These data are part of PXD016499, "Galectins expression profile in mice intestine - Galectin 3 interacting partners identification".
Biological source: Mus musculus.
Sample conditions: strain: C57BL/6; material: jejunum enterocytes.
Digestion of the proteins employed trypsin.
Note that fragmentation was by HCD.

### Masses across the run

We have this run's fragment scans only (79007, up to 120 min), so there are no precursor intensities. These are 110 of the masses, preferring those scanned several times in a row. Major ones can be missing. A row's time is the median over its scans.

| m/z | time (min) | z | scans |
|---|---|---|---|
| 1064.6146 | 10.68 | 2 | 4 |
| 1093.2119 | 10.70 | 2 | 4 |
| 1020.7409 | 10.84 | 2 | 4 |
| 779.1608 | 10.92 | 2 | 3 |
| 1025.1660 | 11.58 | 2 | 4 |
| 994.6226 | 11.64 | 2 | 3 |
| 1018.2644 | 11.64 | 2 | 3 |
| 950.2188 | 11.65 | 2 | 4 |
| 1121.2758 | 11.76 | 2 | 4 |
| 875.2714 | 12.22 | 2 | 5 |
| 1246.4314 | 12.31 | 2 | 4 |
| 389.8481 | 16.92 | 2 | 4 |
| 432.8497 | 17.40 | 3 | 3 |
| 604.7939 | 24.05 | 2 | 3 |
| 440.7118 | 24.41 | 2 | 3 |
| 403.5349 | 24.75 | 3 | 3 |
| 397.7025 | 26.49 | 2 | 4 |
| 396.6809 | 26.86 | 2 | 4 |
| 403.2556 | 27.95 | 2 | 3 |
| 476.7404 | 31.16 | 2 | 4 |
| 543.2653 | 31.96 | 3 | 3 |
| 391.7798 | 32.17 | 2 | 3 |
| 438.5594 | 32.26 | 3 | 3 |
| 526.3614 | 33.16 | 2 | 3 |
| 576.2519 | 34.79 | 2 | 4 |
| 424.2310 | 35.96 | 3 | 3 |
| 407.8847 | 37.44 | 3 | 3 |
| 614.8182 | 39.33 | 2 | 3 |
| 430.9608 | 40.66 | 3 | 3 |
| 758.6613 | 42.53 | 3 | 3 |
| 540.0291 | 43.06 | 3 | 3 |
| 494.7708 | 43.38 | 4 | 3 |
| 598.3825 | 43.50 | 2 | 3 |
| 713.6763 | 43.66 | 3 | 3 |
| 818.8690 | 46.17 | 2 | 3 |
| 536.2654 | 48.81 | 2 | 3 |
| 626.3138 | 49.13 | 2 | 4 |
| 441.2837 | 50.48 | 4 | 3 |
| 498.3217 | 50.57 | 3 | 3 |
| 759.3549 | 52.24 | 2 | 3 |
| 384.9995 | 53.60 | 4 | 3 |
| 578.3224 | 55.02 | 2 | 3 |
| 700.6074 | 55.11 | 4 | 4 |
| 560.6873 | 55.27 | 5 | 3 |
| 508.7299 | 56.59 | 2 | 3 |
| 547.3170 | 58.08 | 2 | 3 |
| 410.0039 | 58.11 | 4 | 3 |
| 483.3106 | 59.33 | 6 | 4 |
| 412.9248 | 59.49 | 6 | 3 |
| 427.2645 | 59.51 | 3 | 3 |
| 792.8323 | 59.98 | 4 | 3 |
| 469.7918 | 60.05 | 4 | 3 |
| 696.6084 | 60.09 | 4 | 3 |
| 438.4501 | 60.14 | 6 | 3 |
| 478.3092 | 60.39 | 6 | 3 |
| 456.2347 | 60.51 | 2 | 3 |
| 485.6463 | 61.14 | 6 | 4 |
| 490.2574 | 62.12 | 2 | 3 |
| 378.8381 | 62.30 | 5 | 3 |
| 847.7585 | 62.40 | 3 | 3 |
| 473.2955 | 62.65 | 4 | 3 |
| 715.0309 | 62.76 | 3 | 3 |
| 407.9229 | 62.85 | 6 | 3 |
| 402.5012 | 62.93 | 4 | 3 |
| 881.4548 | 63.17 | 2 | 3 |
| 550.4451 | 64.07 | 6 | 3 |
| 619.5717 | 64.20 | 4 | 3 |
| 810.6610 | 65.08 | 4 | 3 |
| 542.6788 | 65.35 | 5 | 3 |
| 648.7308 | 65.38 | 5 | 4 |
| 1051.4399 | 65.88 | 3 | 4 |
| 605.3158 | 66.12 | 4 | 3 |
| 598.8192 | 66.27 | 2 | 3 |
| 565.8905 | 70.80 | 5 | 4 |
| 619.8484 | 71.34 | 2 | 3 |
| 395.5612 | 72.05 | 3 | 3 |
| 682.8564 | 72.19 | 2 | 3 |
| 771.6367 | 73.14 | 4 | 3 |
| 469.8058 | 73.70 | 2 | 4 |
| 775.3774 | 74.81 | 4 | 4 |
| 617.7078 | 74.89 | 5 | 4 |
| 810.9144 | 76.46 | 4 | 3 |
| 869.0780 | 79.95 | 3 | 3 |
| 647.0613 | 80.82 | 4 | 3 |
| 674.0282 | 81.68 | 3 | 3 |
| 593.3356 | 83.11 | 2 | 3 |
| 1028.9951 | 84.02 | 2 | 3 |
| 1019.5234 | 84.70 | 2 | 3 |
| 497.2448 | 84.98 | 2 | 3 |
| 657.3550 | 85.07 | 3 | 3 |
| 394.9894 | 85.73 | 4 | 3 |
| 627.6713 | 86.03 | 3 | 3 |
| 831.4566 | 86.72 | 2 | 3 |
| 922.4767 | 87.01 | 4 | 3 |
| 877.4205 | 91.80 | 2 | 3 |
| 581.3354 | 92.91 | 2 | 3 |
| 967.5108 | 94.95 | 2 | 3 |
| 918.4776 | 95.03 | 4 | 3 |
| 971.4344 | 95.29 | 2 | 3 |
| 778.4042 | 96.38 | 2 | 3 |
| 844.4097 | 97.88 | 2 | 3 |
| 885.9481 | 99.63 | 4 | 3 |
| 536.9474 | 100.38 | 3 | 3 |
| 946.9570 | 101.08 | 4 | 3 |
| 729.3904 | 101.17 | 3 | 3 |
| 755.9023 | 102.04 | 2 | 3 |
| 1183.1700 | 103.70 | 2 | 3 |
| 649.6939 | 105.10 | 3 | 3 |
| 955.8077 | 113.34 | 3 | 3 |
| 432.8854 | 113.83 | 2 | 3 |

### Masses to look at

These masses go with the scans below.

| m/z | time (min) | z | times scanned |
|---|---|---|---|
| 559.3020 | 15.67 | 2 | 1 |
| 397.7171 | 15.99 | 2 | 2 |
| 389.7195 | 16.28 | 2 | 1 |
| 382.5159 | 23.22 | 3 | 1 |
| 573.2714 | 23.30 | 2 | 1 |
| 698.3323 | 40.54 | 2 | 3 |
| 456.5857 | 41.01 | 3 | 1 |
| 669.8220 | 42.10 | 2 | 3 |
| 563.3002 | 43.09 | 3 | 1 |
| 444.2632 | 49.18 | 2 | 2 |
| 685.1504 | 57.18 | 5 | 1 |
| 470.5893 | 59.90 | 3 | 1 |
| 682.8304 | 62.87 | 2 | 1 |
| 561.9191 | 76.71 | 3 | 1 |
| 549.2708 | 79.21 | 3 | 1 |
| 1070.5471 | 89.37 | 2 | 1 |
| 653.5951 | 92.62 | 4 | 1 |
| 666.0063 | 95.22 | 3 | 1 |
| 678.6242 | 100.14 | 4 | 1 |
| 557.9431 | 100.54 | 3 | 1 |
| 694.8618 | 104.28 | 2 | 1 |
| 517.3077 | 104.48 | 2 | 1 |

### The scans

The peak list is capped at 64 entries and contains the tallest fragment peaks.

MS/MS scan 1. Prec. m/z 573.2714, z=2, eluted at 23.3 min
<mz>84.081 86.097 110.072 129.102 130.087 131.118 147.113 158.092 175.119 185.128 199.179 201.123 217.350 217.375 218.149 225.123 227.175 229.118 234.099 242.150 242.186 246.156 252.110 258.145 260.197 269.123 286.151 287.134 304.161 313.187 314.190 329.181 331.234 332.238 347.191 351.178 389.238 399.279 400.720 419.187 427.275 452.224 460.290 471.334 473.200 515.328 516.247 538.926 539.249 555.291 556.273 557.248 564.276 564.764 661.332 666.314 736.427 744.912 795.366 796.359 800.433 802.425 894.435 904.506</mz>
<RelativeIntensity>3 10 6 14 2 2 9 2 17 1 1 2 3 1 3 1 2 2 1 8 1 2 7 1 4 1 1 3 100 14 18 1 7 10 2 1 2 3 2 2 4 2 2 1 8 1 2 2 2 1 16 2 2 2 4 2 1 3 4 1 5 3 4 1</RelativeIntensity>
Marked peaks: 175.119 y1, 452.224 y3, 666.314 y5, 795.366 y6, 894.435 y7, 516.247 y8²⁺, 252.110 b3, 351.178 b4, 158.092 y1-NH3, 234.099 b3-H2O, 564.276 p-H2O²⁺, 564.764 p-NH3²⁺, 110.072 imm. H
Plausible peptides: {"GGHVEVDNYR": "90%"}

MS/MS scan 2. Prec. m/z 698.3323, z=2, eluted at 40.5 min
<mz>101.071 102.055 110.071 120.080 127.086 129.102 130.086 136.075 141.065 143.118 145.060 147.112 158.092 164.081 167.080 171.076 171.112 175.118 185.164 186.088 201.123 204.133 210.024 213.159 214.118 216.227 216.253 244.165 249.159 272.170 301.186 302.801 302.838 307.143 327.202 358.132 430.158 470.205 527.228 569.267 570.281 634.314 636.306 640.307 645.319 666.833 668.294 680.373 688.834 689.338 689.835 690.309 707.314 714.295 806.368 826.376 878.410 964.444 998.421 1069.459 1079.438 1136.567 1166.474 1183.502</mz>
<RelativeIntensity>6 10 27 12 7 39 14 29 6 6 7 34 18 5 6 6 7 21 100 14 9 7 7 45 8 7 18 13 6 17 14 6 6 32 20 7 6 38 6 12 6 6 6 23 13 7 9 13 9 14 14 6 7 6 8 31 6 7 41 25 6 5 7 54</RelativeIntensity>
Marked peaks: 147.112 y1, 307.143 y2, 470.205 y3, 640.307 y5, 826.376 y7, 998.421 y8, 1069.459 y9, 1183.502 y10, 213.159 b2, 327.202 b3, 570.281 b5, 129.102 y1-H2O, 130.086 y1-NH3, 1166.474 y10-NH3, 185.164 a2, 143.118 internal AV-CO, 158.092 internal NA-CO, 171.112 internal AV, 186.088 internal NA, 214.118 internal VN, 358.132 internal NAD(+57.02), 430.158 internal AD(+57.02)GE, 102.055 imm. E, 136.075 imm. Y
Plausible peptides: {"LVNAD(+57.02)GEAVYC(+57.02)K": "70%"}

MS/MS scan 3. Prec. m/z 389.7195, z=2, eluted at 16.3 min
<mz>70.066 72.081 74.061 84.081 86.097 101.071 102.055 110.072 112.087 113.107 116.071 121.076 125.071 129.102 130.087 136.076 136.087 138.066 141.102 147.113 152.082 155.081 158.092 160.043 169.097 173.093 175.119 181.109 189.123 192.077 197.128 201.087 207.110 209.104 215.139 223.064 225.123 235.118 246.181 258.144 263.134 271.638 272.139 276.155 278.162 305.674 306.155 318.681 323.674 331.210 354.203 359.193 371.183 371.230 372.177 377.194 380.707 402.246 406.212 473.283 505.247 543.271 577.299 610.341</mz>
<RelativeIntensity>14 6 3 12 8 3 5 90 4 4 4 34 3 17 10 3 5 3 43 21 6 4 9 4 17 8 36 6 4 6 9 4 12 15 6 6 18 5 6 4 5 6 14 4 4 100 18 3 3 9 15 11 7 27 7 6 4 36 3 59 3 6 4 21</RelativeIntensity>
Marked peaks: 175.119 y1, 331.210 y3, 402.246 y4, 473.283 y5, 610.341 y6, 305.674 y6²⁺, 169.097 b2, 306.155 b3, 377.194 b4, 505.247 b6, 158.092 y1-NH3, 70.066 a1, 141.102 a2, 278.162 a3, 181.109 internal AH-CO, 209.104 internal AH, 72.081 imm. V, 110.072 imm. H, 112.087 imm. R-NH3
Plausible peptides: {"(+26.02)-AAHAAGVR": "70%"}

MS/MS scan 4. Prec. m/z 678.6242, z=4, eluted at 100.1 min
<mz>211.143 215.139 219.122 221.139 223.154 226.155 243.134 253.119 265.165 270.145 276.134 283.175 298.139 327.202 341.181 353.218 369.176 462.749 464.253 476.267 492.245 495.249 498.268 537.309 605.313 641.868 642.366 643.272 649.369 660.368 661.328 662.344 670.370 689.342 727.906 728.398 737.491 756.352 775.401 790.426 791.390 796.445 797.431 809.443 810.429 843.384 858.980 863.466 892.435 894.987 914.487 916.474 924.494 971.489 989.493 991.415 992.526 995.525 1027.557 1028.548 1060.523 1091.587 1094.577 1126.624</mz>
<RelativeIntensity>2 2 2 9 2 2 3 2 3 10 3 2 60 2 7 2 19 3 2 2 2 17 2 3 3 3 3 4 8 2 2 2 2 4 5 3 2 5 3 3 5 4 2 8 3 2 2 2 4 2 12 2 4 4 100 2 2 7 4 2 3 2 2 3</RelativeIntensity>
Marked peaks: 689.342 y6, 914.487 y8, 1027.557 y9, 1126.624 y10, 641.868 y12²⁺, 727.906 y14²⁺, 809.443 y15²⁺, 858.980 y16²⁺, 649.369 b6, 796.445 b7, 924.494 b8, 462.749 b8²⁺, 995.525 b9, 498.268 b9²⁺, 219.122 b2-H2O, 642.366 y12²⁺+i
Plausible peptides: {"VHLEGIFQAVYTAGVVLPKPVGTC(+57.02)R": "90%"}

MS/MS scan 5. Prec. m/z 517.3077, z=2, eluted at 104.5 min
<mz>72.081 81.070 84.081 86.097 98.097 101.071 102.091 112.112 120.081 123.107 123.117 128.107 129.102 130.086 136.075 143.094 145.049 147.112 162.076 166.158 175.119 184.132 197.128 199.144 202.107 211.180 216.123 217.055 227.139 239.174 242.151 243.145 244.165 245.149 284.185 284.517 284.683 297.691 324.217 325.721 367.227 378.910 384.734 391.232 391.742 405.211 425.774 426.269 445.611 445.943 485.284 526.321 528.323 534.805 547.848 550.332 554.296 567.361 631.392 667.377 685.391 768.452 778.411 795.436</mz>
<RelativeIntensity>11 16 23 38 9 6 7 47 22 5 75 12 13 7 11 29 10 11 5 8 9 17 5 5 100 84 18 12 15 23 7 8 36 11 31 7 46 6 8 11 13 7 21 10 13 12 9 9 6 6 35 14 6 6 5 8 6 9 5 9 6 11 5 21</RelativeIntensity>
Marked peaks: 147.112 y1, 244.165 y2, 391.232 y3, 554.296 y4, 667.377 y5, 795.436 y6, 239.174 b2, 129.102 y1-H2O, 130.086 y1-NH3, 227.139 y2-NH3, 778.411 y6-NH3, 98.097 a1, 211.180 a2, 405.211 internal QIY, 72.081 imm. V, 84.081 imm. K-NH3, 86.097 imm. L/I, 101.071 imm. Q, 120.081 imm. F, 136.075 imm. Y
Plausible peptides: {"(+26.02)-VIQIYFPK": "85%"}

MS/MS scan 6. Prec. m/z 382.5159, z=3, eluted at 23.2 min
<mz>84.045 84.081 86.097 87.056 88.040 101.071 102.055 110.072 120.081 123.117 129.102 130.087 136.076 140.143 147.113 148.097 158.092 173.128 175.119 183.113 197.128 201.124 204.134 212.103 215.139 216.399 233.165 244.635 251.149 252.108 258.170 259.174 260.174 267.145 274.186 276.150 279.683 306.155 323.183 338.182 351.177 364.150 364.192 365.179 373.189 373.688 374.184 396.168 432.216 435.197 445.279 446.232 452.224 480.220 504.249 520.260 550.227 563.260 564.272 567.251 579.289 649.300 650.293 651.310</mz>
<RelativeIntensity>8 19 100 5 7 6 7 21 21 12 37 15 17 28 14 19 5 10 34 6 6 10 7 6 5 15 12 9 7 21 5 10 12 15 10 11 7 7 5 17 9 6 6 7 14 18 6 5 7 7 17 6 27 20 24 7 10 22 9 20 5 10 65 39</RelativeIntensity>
Same neutral mass as scan 1, in a different charge state and at about the same time. Recurring here: scan 1's b3, b4, y1 and y3.
Marked peaks: 175.119 y1, 338.182 y2, 452.224 y3, 567.251 y4, 252.108 b3, 351.177 b4, 480.220 b5, 579.289 b6, 158.092 y1-NH3, 435.197 y3-NH3, 550.227 y4-NH3, 396.168 b8-NH3²⁺, 87.056 a2, 323.183 a4, 84.045 imm. E-H2O, 88.040 imm. D, 102.055 imm. E, 110.072 imm. H, 136.076 imm. Y
Plausible peptides: {"GGHVEVDNYR": "99%"}

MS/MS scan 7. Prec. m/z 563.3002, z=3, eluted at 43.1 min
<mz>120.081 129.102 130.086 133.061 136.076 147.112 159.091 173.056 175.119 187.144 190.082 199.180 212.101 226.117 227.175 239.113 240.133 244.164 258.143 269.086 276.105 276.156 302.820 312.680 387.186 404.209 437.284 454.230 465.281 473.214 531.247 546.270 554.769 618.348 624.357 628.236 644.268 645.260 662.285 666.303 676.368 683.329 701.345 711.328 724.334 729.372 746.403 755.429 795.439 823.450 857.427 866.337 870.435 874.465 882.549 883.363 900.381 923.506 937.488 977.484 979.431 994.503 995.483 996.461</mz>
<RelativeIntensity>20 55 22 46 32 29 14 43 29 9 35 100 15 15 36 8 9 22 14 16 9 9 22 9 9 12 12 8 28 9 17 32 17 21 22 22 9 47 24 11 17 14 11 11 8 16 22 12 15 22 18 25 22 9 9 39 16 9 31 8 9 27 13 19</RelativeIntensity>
Marked peaks: 147.112 y1, 276.156 y2, 404.209 y3, 618.348 y5, 746.403 y6, 874.465 y7, 701.345 b6, 129.102 y1-H2O, 130.086 y1-NH3, 258.143 y2-H2O, 387.186 y3-NH3, 729.372 y6-NH3, 857.427 y7-NH3, 240.133 b2-NH3, 120.081 b2-H2O²⁺, 454.230 b4-NH3, 683.329 b6-H2O
Plausible peptides: {"QKDVETLQQTIQEK": "99%"}

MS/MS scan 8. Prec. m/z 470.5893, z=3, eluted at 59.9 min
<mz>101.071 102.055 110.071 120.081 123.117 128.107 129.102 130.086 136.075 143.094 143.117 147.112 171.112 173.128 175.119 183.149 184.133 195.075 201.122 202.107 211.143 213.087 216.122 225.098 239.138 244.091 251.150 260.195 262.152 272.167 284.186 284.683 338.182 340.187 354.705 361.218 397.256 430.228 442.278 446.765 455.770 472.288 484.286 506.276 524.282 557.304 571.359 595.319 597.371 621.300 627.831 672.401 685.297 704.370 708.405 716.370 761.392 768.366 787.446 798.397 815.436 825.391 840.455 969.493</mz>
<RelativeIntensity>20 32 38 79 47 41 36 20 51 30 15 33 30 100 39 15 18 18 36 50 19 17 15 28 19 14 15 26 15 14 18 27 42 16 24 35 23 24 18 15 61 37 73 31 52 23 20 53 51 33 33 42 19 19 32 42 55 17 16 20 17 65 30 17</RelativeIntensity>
Marked peaks: 175.119 y1, 262.152 y2, 361.218 y3, 524.282 y4, 595.319 y5, 627.831 y11²⁺, 716.370 b6, 815.436 b7, 506.276 y4-H2O, 128.107 a1, 787.446 a7, 136.075 imm. Y
Plausible peptides: {"(+42.01)-LYRPGSVAYVSR": "85%"}

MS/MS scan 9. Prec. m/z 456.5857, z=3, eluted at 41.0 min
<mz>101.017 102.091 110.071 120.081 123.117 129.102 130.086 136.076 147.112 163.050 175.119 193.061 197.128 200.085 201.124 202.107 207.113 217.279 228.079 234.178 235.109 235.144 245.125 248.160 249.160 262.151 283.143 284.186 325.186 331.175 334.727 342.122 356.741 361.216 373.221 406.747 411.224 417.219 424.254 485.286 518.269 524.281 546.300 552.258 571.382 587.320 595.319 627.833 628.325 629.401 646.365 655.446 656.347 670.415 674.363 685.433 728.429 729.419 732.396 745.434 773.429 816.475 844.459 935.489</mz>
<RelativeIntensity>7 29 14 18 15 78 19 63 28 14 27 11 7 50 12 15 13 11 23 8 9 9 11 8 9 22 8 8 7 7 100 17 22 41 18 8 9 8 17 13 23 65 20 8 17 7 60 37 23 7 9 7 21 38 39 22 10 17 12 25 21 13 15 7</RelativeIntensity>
Against scan 8, this peptide measures about 42.01 Da lighter. Recurring here: that scan's y1, y2, y3, y4, y5 and y11²⁺. Moved by the same mass: that scan's b6 to 674.363, b7 to 773.429.
Marked peaks: 175.119 y1, 262.151 y2, 361.216 y3, 524.281 y4, 595.319 y5, 935.489 y9, 546.300 y10²⁺, 627.833 y11²⁺, 587.320 b5, 674.363 b6, 773.429 b7, 844.459 b8, 245.125 y2-NH3, 656.347 b6-H2O, 249.160 a2, 646.365 a6, 745.434 a7, 816.475 a8, 136.076 imm. Y
Plausible peptides: {"LYRPGSVAYVSR": "99%"}

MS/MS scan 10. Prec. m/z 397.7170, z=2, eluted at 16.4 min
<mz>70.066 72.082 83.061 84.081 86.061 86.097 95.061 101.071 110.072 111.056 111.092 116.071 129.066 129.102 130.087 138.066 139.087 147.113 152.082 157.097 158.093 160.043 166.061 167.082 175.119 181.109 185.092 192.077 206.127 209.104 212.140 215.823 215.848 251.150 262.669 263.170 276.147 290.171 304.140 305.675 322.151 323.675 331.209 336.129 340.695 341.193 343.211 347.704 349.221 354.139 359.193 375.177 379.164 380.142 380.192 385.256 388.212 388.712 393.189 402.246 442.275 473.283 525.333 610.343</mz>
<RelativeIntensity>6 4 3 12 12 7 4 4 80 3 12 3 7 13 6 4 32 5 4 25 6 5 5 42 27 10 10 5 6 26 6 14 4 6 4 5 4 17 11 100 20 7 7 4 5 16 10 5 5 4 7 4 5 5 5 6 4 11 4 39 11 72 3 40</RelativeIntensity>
Marked peaks: 175.119 y1, 331.209 y3, 402.246 y4, 473.283 y5, 610.343 y6, 305.675 y6²⁺, 341.193 y7²⁺, 185.092 b2, 322.151 b3, 393.189 b4, 158.093 y1-NH3, 167.082 b2-H2O, 304.140 b3-H2O, 375.177 b4-H2O, 86.061 a1, 157.097 a2, 388.712 p-H2O²⁺, 101.071 internal AG-CO, 129.066 internal AG, 181.109 internal AH-CO, 209.104 internal AH, 72.082 imm. V, 110.072 imm. H
Plausible peptides: {"(+42.01)-AAHAAGVR": "85%"}

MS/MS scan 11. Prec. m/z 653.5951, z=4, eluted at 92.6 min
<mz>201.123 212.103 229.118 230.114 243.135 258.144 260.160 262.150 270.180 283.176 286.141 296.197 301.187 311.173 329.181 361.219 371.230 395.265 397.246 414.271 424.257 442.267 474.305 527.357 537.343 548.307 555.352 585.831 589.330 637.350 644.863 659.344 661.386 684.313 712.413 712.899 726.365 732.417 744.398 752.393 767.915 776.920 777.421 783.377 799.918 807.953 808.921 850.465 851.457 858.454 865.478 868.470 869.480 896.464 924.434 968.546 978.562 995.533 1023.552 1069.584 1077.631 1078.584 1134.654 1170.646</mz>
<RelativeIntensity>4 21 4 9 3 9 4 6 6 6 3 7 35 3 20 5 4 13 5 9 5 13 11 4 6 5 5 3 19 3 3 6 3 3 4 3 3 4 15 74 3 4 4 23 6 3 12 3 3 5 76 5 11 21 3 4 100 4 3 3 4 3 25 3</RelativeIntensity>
Marked peaks: 548.307 y5, 661.386 y6, 732.417 y7, 869.480 y8, 968.546 y9, 1069.584 y10, 1170.646 y11, 585.831 y11²⁺, 659.344 y12²⁺, 744.398 y14²⁺, 808.921 y15²⁺, 858.454 y16²⁺, 726.365 b6, 783.377 b7, 896.464 b8, 995.533 b9, 258.144 y2-NH3, 776.920 y15-CH4SO²⁺, 799.918 y15-H2O²⁺, 868.470 a8, 270.180 internal GIV, 286.141 internal VEG, 777.421 y15-CH4SO²⁺+i
Plausible peptides: {"VIHDNFGIVEGLM(+15.99)TTVHAITATQK": "99%"}
Looks chimeric with: ATGVLLYDLVSR (2+), giving 230.114 b3, 262.150 y2, 329.181 b4, 361.219 y3, 442.267 b5, 474.305 y4, 555.352 b6, 589.330 y5, 752.393 y6, 865.478 y7, 978.562 y8, 1077.631 y9, 1134.654 y10

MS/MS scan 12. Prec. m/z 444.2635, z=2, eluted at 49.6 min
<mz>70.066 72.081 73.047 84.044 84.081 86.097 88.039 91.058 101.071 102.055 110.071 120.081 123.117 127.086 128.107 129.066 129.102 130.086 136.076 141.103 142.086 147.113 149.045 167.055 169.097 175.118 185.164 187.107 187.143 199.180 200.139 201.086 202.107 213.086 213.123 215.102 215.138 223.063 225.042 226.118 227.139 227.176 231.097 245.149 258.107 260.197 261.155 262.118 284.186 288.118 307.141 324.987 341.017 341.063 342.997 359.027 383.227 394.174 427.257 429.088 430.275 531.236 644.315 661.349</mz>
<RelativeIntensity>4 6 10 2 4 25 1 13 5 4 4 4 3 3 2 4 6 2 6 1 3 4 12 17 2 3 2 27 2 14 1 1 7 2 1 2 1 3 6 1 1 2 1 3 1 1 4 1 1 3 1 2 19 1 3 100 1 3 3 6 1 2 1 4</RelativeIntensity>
Marked peaks: 147.113 y1, 261.155 y2, 661.349 y6, 227.176 b2, 129.102 y1-H2O, 130.086 y1-NH3, 644.315 y6-NH3, 199.180 a2, 84.081 imm. K-NH3, 86.097 imm. L/I, 88.039 imm. D
Plausible peptides: {"LITDALNK": "85%"}

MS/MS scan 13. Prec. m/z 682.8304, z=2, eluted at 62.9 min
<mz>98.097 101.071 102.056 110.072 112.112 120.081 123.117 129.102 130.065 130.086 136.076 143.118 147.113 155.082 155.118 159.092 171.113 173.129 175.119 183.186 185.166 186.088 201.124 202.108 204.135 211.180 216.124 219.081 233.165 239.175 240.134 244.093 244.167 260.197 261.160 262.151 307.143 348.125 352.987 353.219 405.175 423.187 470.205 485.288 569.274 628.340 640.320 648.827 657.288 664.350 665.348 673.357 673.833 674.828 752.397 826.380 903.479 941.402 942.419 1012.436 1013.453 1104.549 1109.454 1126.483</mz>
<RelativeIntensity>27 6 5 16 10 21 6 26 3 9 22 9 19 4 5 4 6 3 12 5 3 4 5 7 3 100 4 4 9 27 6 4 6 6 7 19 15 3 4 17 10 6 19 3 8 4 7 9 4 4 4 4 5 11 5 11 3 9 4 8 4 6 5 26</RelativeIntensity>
Marked peaks: 147.113 y1, 307.143 y2, 470.205 y3, 569.274 y4, 826.380 y7, 941.402 y8, 1012.436 y9, 1126.483 y10, 239.175 b2, 353.219 b3, 129.102 y1-H2O, 130.086 y1-NH3, 405.175 y7-NH3²⁺, 1109.454 y10-NH3, 112.112 a1, 211.180 a2, 143.118 internal AV-CO, 171.113 internal AV, 186.088 internal NA, 244.093 internal ADG, 102.056 imm. E, 136.076 imm. Y
Plausible peptides: {"(+26.02)-LVNADGEAVYC(+57.02)K": "85%"}

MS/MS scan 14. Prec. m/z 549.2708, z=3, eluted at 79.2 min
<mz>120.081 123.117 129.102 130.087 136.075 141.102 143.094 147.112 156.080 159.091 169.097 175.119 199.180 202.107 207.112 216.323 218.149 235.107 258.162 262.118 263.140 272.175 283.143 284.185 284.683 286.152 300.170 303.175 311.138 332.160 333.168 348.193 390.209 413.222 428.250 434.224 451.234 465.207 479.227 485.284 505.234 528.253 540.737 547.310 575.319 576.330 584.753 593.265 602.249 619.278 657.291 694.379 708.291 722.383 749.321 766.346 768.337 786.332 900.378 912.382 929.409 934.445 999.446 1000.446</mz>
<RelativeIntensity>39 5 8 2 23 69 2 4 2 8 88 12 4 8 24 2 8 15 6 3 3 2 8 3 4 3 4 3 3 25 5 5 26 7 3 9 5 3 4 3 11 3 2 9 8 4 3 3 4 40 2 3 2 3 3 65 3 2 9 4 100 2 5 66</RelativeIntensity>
Marked peaks: 175.119 y1, 413.222 y3, 207.112 y3²⁺, 528.253 y4, 657.291 y5, 786.332 y6, 900.378 y7, 999.446 y8, 593.265 y9²⁺, 235.107 b2, 348.193 b3, 768.337 y6-H2O, 584.753 y9-NH3²⁺, 120.081 imm. F, 159.091 imm. W
Plausible peptides: {"SFLIWVNEEDHTR": "99%"}

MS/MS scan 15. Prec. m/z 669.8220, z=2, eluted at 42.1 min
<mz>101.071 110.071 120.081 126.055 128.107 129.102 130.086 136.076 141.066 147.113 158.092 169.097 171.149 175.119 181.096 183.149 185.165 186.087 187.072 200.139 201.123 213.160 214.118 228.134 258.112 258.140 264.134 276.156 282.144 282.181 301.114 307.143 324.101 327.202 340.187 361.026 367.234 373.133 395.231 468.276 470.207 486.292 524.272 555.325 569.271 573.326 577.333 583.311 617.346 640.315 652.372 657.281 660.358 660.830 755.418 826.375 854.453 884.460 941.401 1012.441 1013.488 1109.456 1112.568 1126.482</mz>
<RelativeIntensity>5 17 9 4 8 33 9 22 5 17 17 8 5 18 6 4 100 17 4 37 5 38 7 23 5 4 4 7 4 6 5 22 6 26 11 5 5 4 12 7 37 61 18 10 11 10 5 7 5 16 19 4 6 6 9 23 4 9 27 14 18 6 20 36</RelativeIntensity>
Against scan 13, the neutral mass is about 26.02 Da lighter. Shared peaks include scan 13's y1, y2, y3, y4, y7, y8, y9 and y10. Shifted by that mass: that scan's b2 to 213.160, b3 to 327.202.
Marked peaks: 147.113 y1, 307.143 y2, 470.207 y3, 569.271 y4, 640.315 y5, 826.375 y7, 941.401 y8, 1012.441 y9, 1126.482 y10, 213.160 b2, 327.202 b3, 129.102 y1-H2O, 130.086 y1-NH3, 1109.456 y10-NH3, 185.165 a2, 158.092 internal NA-CO, 186.087 internal NA, 187.072 internal AD, 214.118 internal VN, 301.114 internal NAD, 324.101 internal YC(+57.02), 373.133 internal ADGE, 136.076 imm. Y
Plausible peptides: {"LVNADGEAVYC(+57.02)K": "99%"}

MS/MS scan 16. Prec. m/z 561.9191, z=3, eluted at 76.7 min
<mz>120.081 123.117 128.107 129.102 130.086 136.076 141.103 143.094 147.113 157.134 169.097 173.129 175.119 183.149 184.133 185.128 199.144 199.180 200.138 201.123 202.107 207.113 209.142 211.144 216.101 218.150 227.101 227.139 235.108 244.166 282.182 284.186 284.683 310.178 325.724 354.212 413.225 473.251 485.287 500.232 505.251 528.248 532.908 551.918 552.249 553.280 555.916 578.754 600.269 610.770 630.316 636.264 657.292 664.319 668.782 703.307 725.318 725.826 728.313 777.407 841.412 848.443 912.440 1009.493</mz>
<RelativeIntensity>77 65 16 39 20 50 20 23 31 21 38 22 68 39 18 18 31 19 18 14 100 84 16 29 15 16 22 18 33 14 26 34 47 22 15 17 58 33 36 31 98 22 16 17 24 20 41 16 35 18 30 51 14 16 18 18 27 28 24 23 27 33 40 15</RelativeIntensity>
Compared with scan 14, the neutral mass is about 37.94 Da heavier. Recurring here: that scan's b2, y1, y3, y3²⁺, y4 and y5.
Marked peaks: 175.119 y1, 413.225 y3, 207.113 y3²⁺, 528.248 y4, 657.292 y5, 668.782 y10²⁺, 725.318 y11²⁺, 532.908 y12³⁺, 235.108 b2, 555.916 p-H2O³⁺, 120.081 imm. F, 725.826 y11²⁺+i
Plausible peptides: {"SFLIWVNEEDHTR with a calcium ion in place of two protons (+37.947 Da) (unlocalised)": "90%"}

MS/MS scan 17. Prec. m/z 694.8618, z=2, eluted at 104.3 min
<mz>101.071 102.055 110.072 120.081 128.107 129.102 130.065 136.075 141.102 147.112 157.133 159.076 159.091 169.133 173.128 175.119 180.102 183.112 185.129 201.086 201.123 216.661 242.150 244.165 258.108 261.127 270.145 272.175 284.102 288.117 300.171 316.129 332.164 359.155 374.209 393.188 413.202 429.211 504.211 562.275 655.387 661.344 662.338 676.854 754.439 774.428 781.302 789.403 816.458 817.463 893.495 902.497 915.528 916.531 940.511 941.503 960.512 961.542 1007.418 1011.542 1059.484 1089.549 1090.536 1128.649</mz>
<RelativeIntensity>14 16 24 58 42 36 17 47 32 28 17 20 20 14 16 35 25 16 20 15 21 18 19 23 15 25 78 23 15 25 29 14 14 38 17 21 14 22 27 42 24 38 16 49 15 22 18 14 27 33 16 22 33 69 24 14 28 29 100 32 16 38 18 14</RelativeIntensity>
Marked peaks: 175.119 y1, 562.275 y5, 661.344 y6, 774.428 y7, 960.512 y8, 1089.549 y9, 300.171 b2, 429.211 b3, 272.175 a2, 102.055 imm. E, 159.091 imm. W
Plausible peptides: {"IWEWLVGVAC(+57.02)R": "99%"}
Looks chimeric with: TGEAIVDAALSALR (2+), giving 159.076 b2, 288.117 b3, 359.155 b4, 816.458 y8, 915.528 y9

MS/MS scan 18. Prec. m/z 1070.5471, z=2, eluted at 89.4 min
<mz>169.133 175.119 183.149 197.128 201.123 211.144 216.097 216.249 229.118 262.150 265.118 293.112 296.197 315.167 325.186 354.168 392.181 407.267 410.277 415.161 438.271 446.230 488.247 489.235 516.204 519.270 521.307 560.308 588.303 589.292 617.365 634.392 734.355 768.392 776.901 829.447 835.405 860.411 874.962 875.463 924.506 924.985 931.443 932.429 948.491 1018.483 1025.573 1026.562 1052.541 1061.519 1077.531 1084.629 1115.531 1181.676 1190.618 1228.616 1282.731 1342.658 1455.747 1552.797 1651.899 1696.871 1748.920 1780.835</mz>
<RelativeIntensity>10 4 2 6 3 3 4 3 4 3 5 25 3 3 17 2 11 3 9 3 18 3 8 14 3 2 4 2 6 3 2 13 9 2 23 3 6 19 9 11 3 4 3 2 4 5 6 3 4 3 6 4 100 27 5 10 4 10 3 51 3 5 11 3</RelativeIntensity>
Marked peaks: 175.119 y1, 262.150 y2, 488.247 y4, 589.292 y5, 860.411 y8, 931.443 y9, 1018.483 y10, 1115.531 y11, 1228.616 y12, 1342.658 y13, 1455.747 y14, 1552.797 y15, 776.901 y15²⁺, 1748.920 y17, 874.962 y17²⁺, 924.506 y18²⁺, 293.112 b2, 392.181 b3, 489.235 b4, 588.303 b5, 1025.573 b9, 768.392 y15-NH3²⁺, 265.118 a2, 560.308 a5, 169.133 internal VP-CO, 183.149 internal PL-CO, 197.128 internal VP, 201.123 internal EV-CO, 211.144 internal PL, 229.118 internal EV, 296.197 internal VPV, 325.186 internal PLN, 407.267 internal PVPL, 438.271 internal PLNI, 521.307 internal PVPLN, 634.392 internal PVPLNI, 875.463 y17²⁺+i
Plausible peptides: {"YEVPVPLNIPSAPSSTPESR": "99%"}

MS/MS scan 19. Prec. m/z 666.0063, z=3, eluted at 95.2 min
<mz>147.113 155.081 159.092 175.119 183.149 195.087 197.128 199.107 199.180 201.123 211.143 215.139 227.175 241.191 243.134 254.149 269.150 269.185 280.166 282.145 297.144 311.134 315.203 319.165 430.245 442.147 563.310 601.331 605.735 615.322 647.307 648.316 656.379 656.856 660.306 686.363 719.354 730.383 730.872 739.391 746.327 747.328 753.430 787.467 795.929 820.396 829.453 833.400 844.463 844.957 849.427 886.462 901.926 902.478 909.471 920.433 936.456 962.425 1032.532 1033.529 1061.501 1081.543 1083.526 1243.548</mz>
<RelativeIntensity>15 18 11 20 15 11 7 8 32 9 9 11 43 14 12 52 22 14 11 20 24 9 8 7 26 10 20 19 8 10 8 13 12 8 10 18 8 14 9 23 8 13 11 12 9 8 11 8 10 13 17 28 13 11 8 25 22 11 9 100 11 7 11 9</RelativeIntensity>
Marked peaks: 147.113 y1, 430.245 y3, 615.322 y5, 686.363 y6, 849.427 y7, 936.456 y8, 1083.526 y9, 1243.548 y10, 227.175 b2, 199.180 a2, 159.092 imm. W
Plausible peptides: {"LLVPSGSVC(+57.02)FSYANAPWK": "99%"}

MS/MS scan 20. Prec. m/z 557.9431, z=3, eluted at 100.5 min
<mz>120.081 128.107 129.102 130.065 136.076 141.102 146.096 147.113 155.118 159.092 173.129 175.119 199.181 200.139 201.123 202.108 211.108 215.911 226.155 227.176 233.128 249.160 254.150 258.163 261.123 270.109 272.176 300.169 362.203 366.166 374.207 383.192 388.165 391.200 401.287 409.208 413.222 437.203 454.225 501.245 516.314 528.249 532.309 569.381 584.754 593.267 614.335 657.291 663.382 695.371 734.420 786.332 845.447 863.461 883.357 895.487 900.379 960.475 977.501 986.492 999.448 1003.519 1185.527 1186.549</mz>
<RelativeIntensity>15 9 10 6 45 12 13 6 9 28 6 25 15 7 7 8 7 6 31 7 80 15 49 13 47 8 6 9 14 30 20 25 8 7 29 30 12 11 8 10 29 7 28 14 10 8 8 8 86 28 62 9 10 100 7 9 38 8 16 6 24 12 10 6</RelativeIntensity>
Compared with scan 14, the neutral mass is about 26.02 Da heavier. The peaks in common include that scan's y1, y3, y4, y5, y6, y7, y8 and y9²⁺. Shifted by that mass: that scan's b2 to 261.123, b3 to 374.207.
Marked peaks: 175.119 y1, 413.222 y3, 528.249 y4, 657.291 y5, 786.332 y6, 900.379 y7, 999.448 y8, 1185.527 y9, 593.267 y9²⁺, 261.123 b2, 374.207 b3, 883.357 y7-NH3, 584.754 y9-NH3²⁺, 233.128 a2, 120.081 imm. F, 159.092 imm. W
Plausible peptides: {"(+26.02)-SFLIWVNEEDHTR": "70%"}

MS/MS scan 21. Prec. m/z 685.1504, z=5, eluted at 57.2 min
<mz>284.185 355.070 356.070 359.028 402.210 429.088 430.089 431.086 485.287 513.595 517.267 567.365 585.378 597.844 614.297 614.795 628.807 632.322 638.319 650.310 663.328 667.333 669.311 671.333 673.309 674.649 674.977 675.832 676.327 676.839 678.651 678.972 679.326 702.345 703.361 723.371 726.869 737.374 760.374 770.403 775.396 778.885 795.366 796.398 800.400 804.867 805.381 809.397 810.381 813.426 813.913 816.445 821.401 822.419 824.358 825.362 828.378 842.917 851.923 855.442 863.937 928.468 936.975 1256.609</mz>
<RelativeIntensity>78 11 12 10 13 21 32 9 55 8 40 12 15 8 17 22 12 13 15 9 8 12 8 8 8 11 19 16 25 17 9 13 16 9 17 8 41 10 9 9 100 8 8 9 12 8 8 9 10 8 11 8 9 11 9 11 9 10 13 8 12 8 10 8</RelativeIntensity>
Marked peaks: 632.322 y5, 703.361 y6, 816.445 y7, 1256.609 y11, 628.807 y11²⁺, 726.869 y13²⁺, 775.396 y14²⁺, 517.267 y14³⁺, 723.371 b13²⁺, 822.419 b15²⁺, 936.975 b17²⁺, 813.913 b15-NH3²⁺, 863.937 b16-H2O²⁺, 928.468 b17-NH3²⁺
Plausible peptides: {"GLPTQQKPDLHETPTTQPPVSESHLAELQDK": "90%"}

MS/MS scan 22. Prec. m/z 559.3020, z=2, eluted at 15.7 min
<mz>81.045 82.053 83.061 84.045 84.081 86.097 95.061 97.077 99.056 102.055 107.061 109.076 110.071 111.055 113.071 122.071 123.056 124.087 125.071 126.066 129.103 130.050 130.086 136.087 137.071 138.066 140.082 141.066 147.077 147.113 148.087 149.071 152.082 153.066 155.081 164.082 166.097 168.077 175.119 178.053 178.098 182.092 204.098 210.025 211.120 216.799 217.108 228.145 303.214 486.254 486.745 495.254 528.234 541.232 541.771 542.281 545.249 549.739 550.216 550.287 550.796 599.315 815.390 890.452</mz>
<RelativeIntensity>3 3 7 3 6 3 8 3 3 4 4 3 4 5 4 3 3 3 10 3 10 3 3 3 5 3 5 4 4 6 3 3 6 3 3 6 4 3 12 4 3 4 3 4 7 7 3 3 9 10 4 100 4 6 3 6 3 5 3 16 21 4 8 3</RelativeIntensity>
Marked peaks: 147.113 y1, 303.214 y2, 890.452 y7, 228.145 b2, 599.315 b5, 815.390 b7, 486.254 b8²⁺, 129.103 y1-H2O, 130.086 y1-NH3, 211.120 b2-NH3, 84.045 imm. E-H2O, 84.081 imm. K-NH3, 86.097 imm. L/I, 102.055 imm. E
Plausible peptides: {"ARLEETDRK": "99%"}

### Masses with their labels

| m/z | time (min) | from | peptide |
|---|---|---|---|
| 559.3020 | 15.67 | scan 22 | ARLEETDRK |
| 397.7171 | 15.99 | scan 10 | (+42.01)-AAHAAGVR |
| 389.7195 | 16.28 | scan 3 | (+26.02)-AAHAAGVR (uncertain) |
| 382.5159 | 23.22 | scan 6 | GGHVEVDNYR |
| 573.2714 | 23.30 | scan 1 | GGHVEVDNYR |
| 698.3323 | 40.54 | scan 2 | LVNAD(+57.02)GEAVYC(+57.02)K (uncertain) |
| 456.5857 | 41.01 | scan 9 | LYRPGSVAYVSR |
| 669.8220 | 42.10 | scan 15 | LVNADGEAVYC(+57.02)K |
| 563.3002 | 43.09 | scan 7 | QKDVETLQQTIQEK |
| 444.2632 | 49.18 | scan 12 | LITDALNK |
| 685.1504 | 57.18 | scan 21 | GLPTQQKPDLHETPTTQPPVSESHLAELQDK |
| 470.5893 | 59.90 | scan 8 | (+42.01)-LYRPGSVAYVSR |
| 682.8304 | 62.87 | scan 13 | (+26.02)-LVNADGEAVYC(+57.02)K |
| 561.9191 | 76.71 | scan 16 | SFLIWVNEEDHTR plus a calcium ion in place of two protons (+37.947 Da), site not determined |
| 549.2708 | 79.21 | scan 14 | SFLIWVNEEDHTR |
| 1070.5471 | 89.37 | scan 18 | YEVPVPLNIPSAPSSTPESR |
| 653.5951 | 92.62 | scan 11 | VIHDNFGIVEGLM(+15.99)TTVHAITATQK |
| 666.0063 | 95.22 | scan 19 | LLVPSGSVC(+57.02)FSYANAPWK |
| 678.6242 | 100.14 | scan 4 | VHLEGIFQAVYTAGVVLPKPVGTC(+57.02)R |
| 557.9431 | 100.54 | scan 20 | (+26.02)-SFLIWVNEEDHTR (uncertain) |
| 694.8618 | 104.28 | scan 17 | IWEWLVGVAC(+57.02)R |
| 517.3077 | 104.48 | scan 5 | (+26.02)-VIQIYFPK |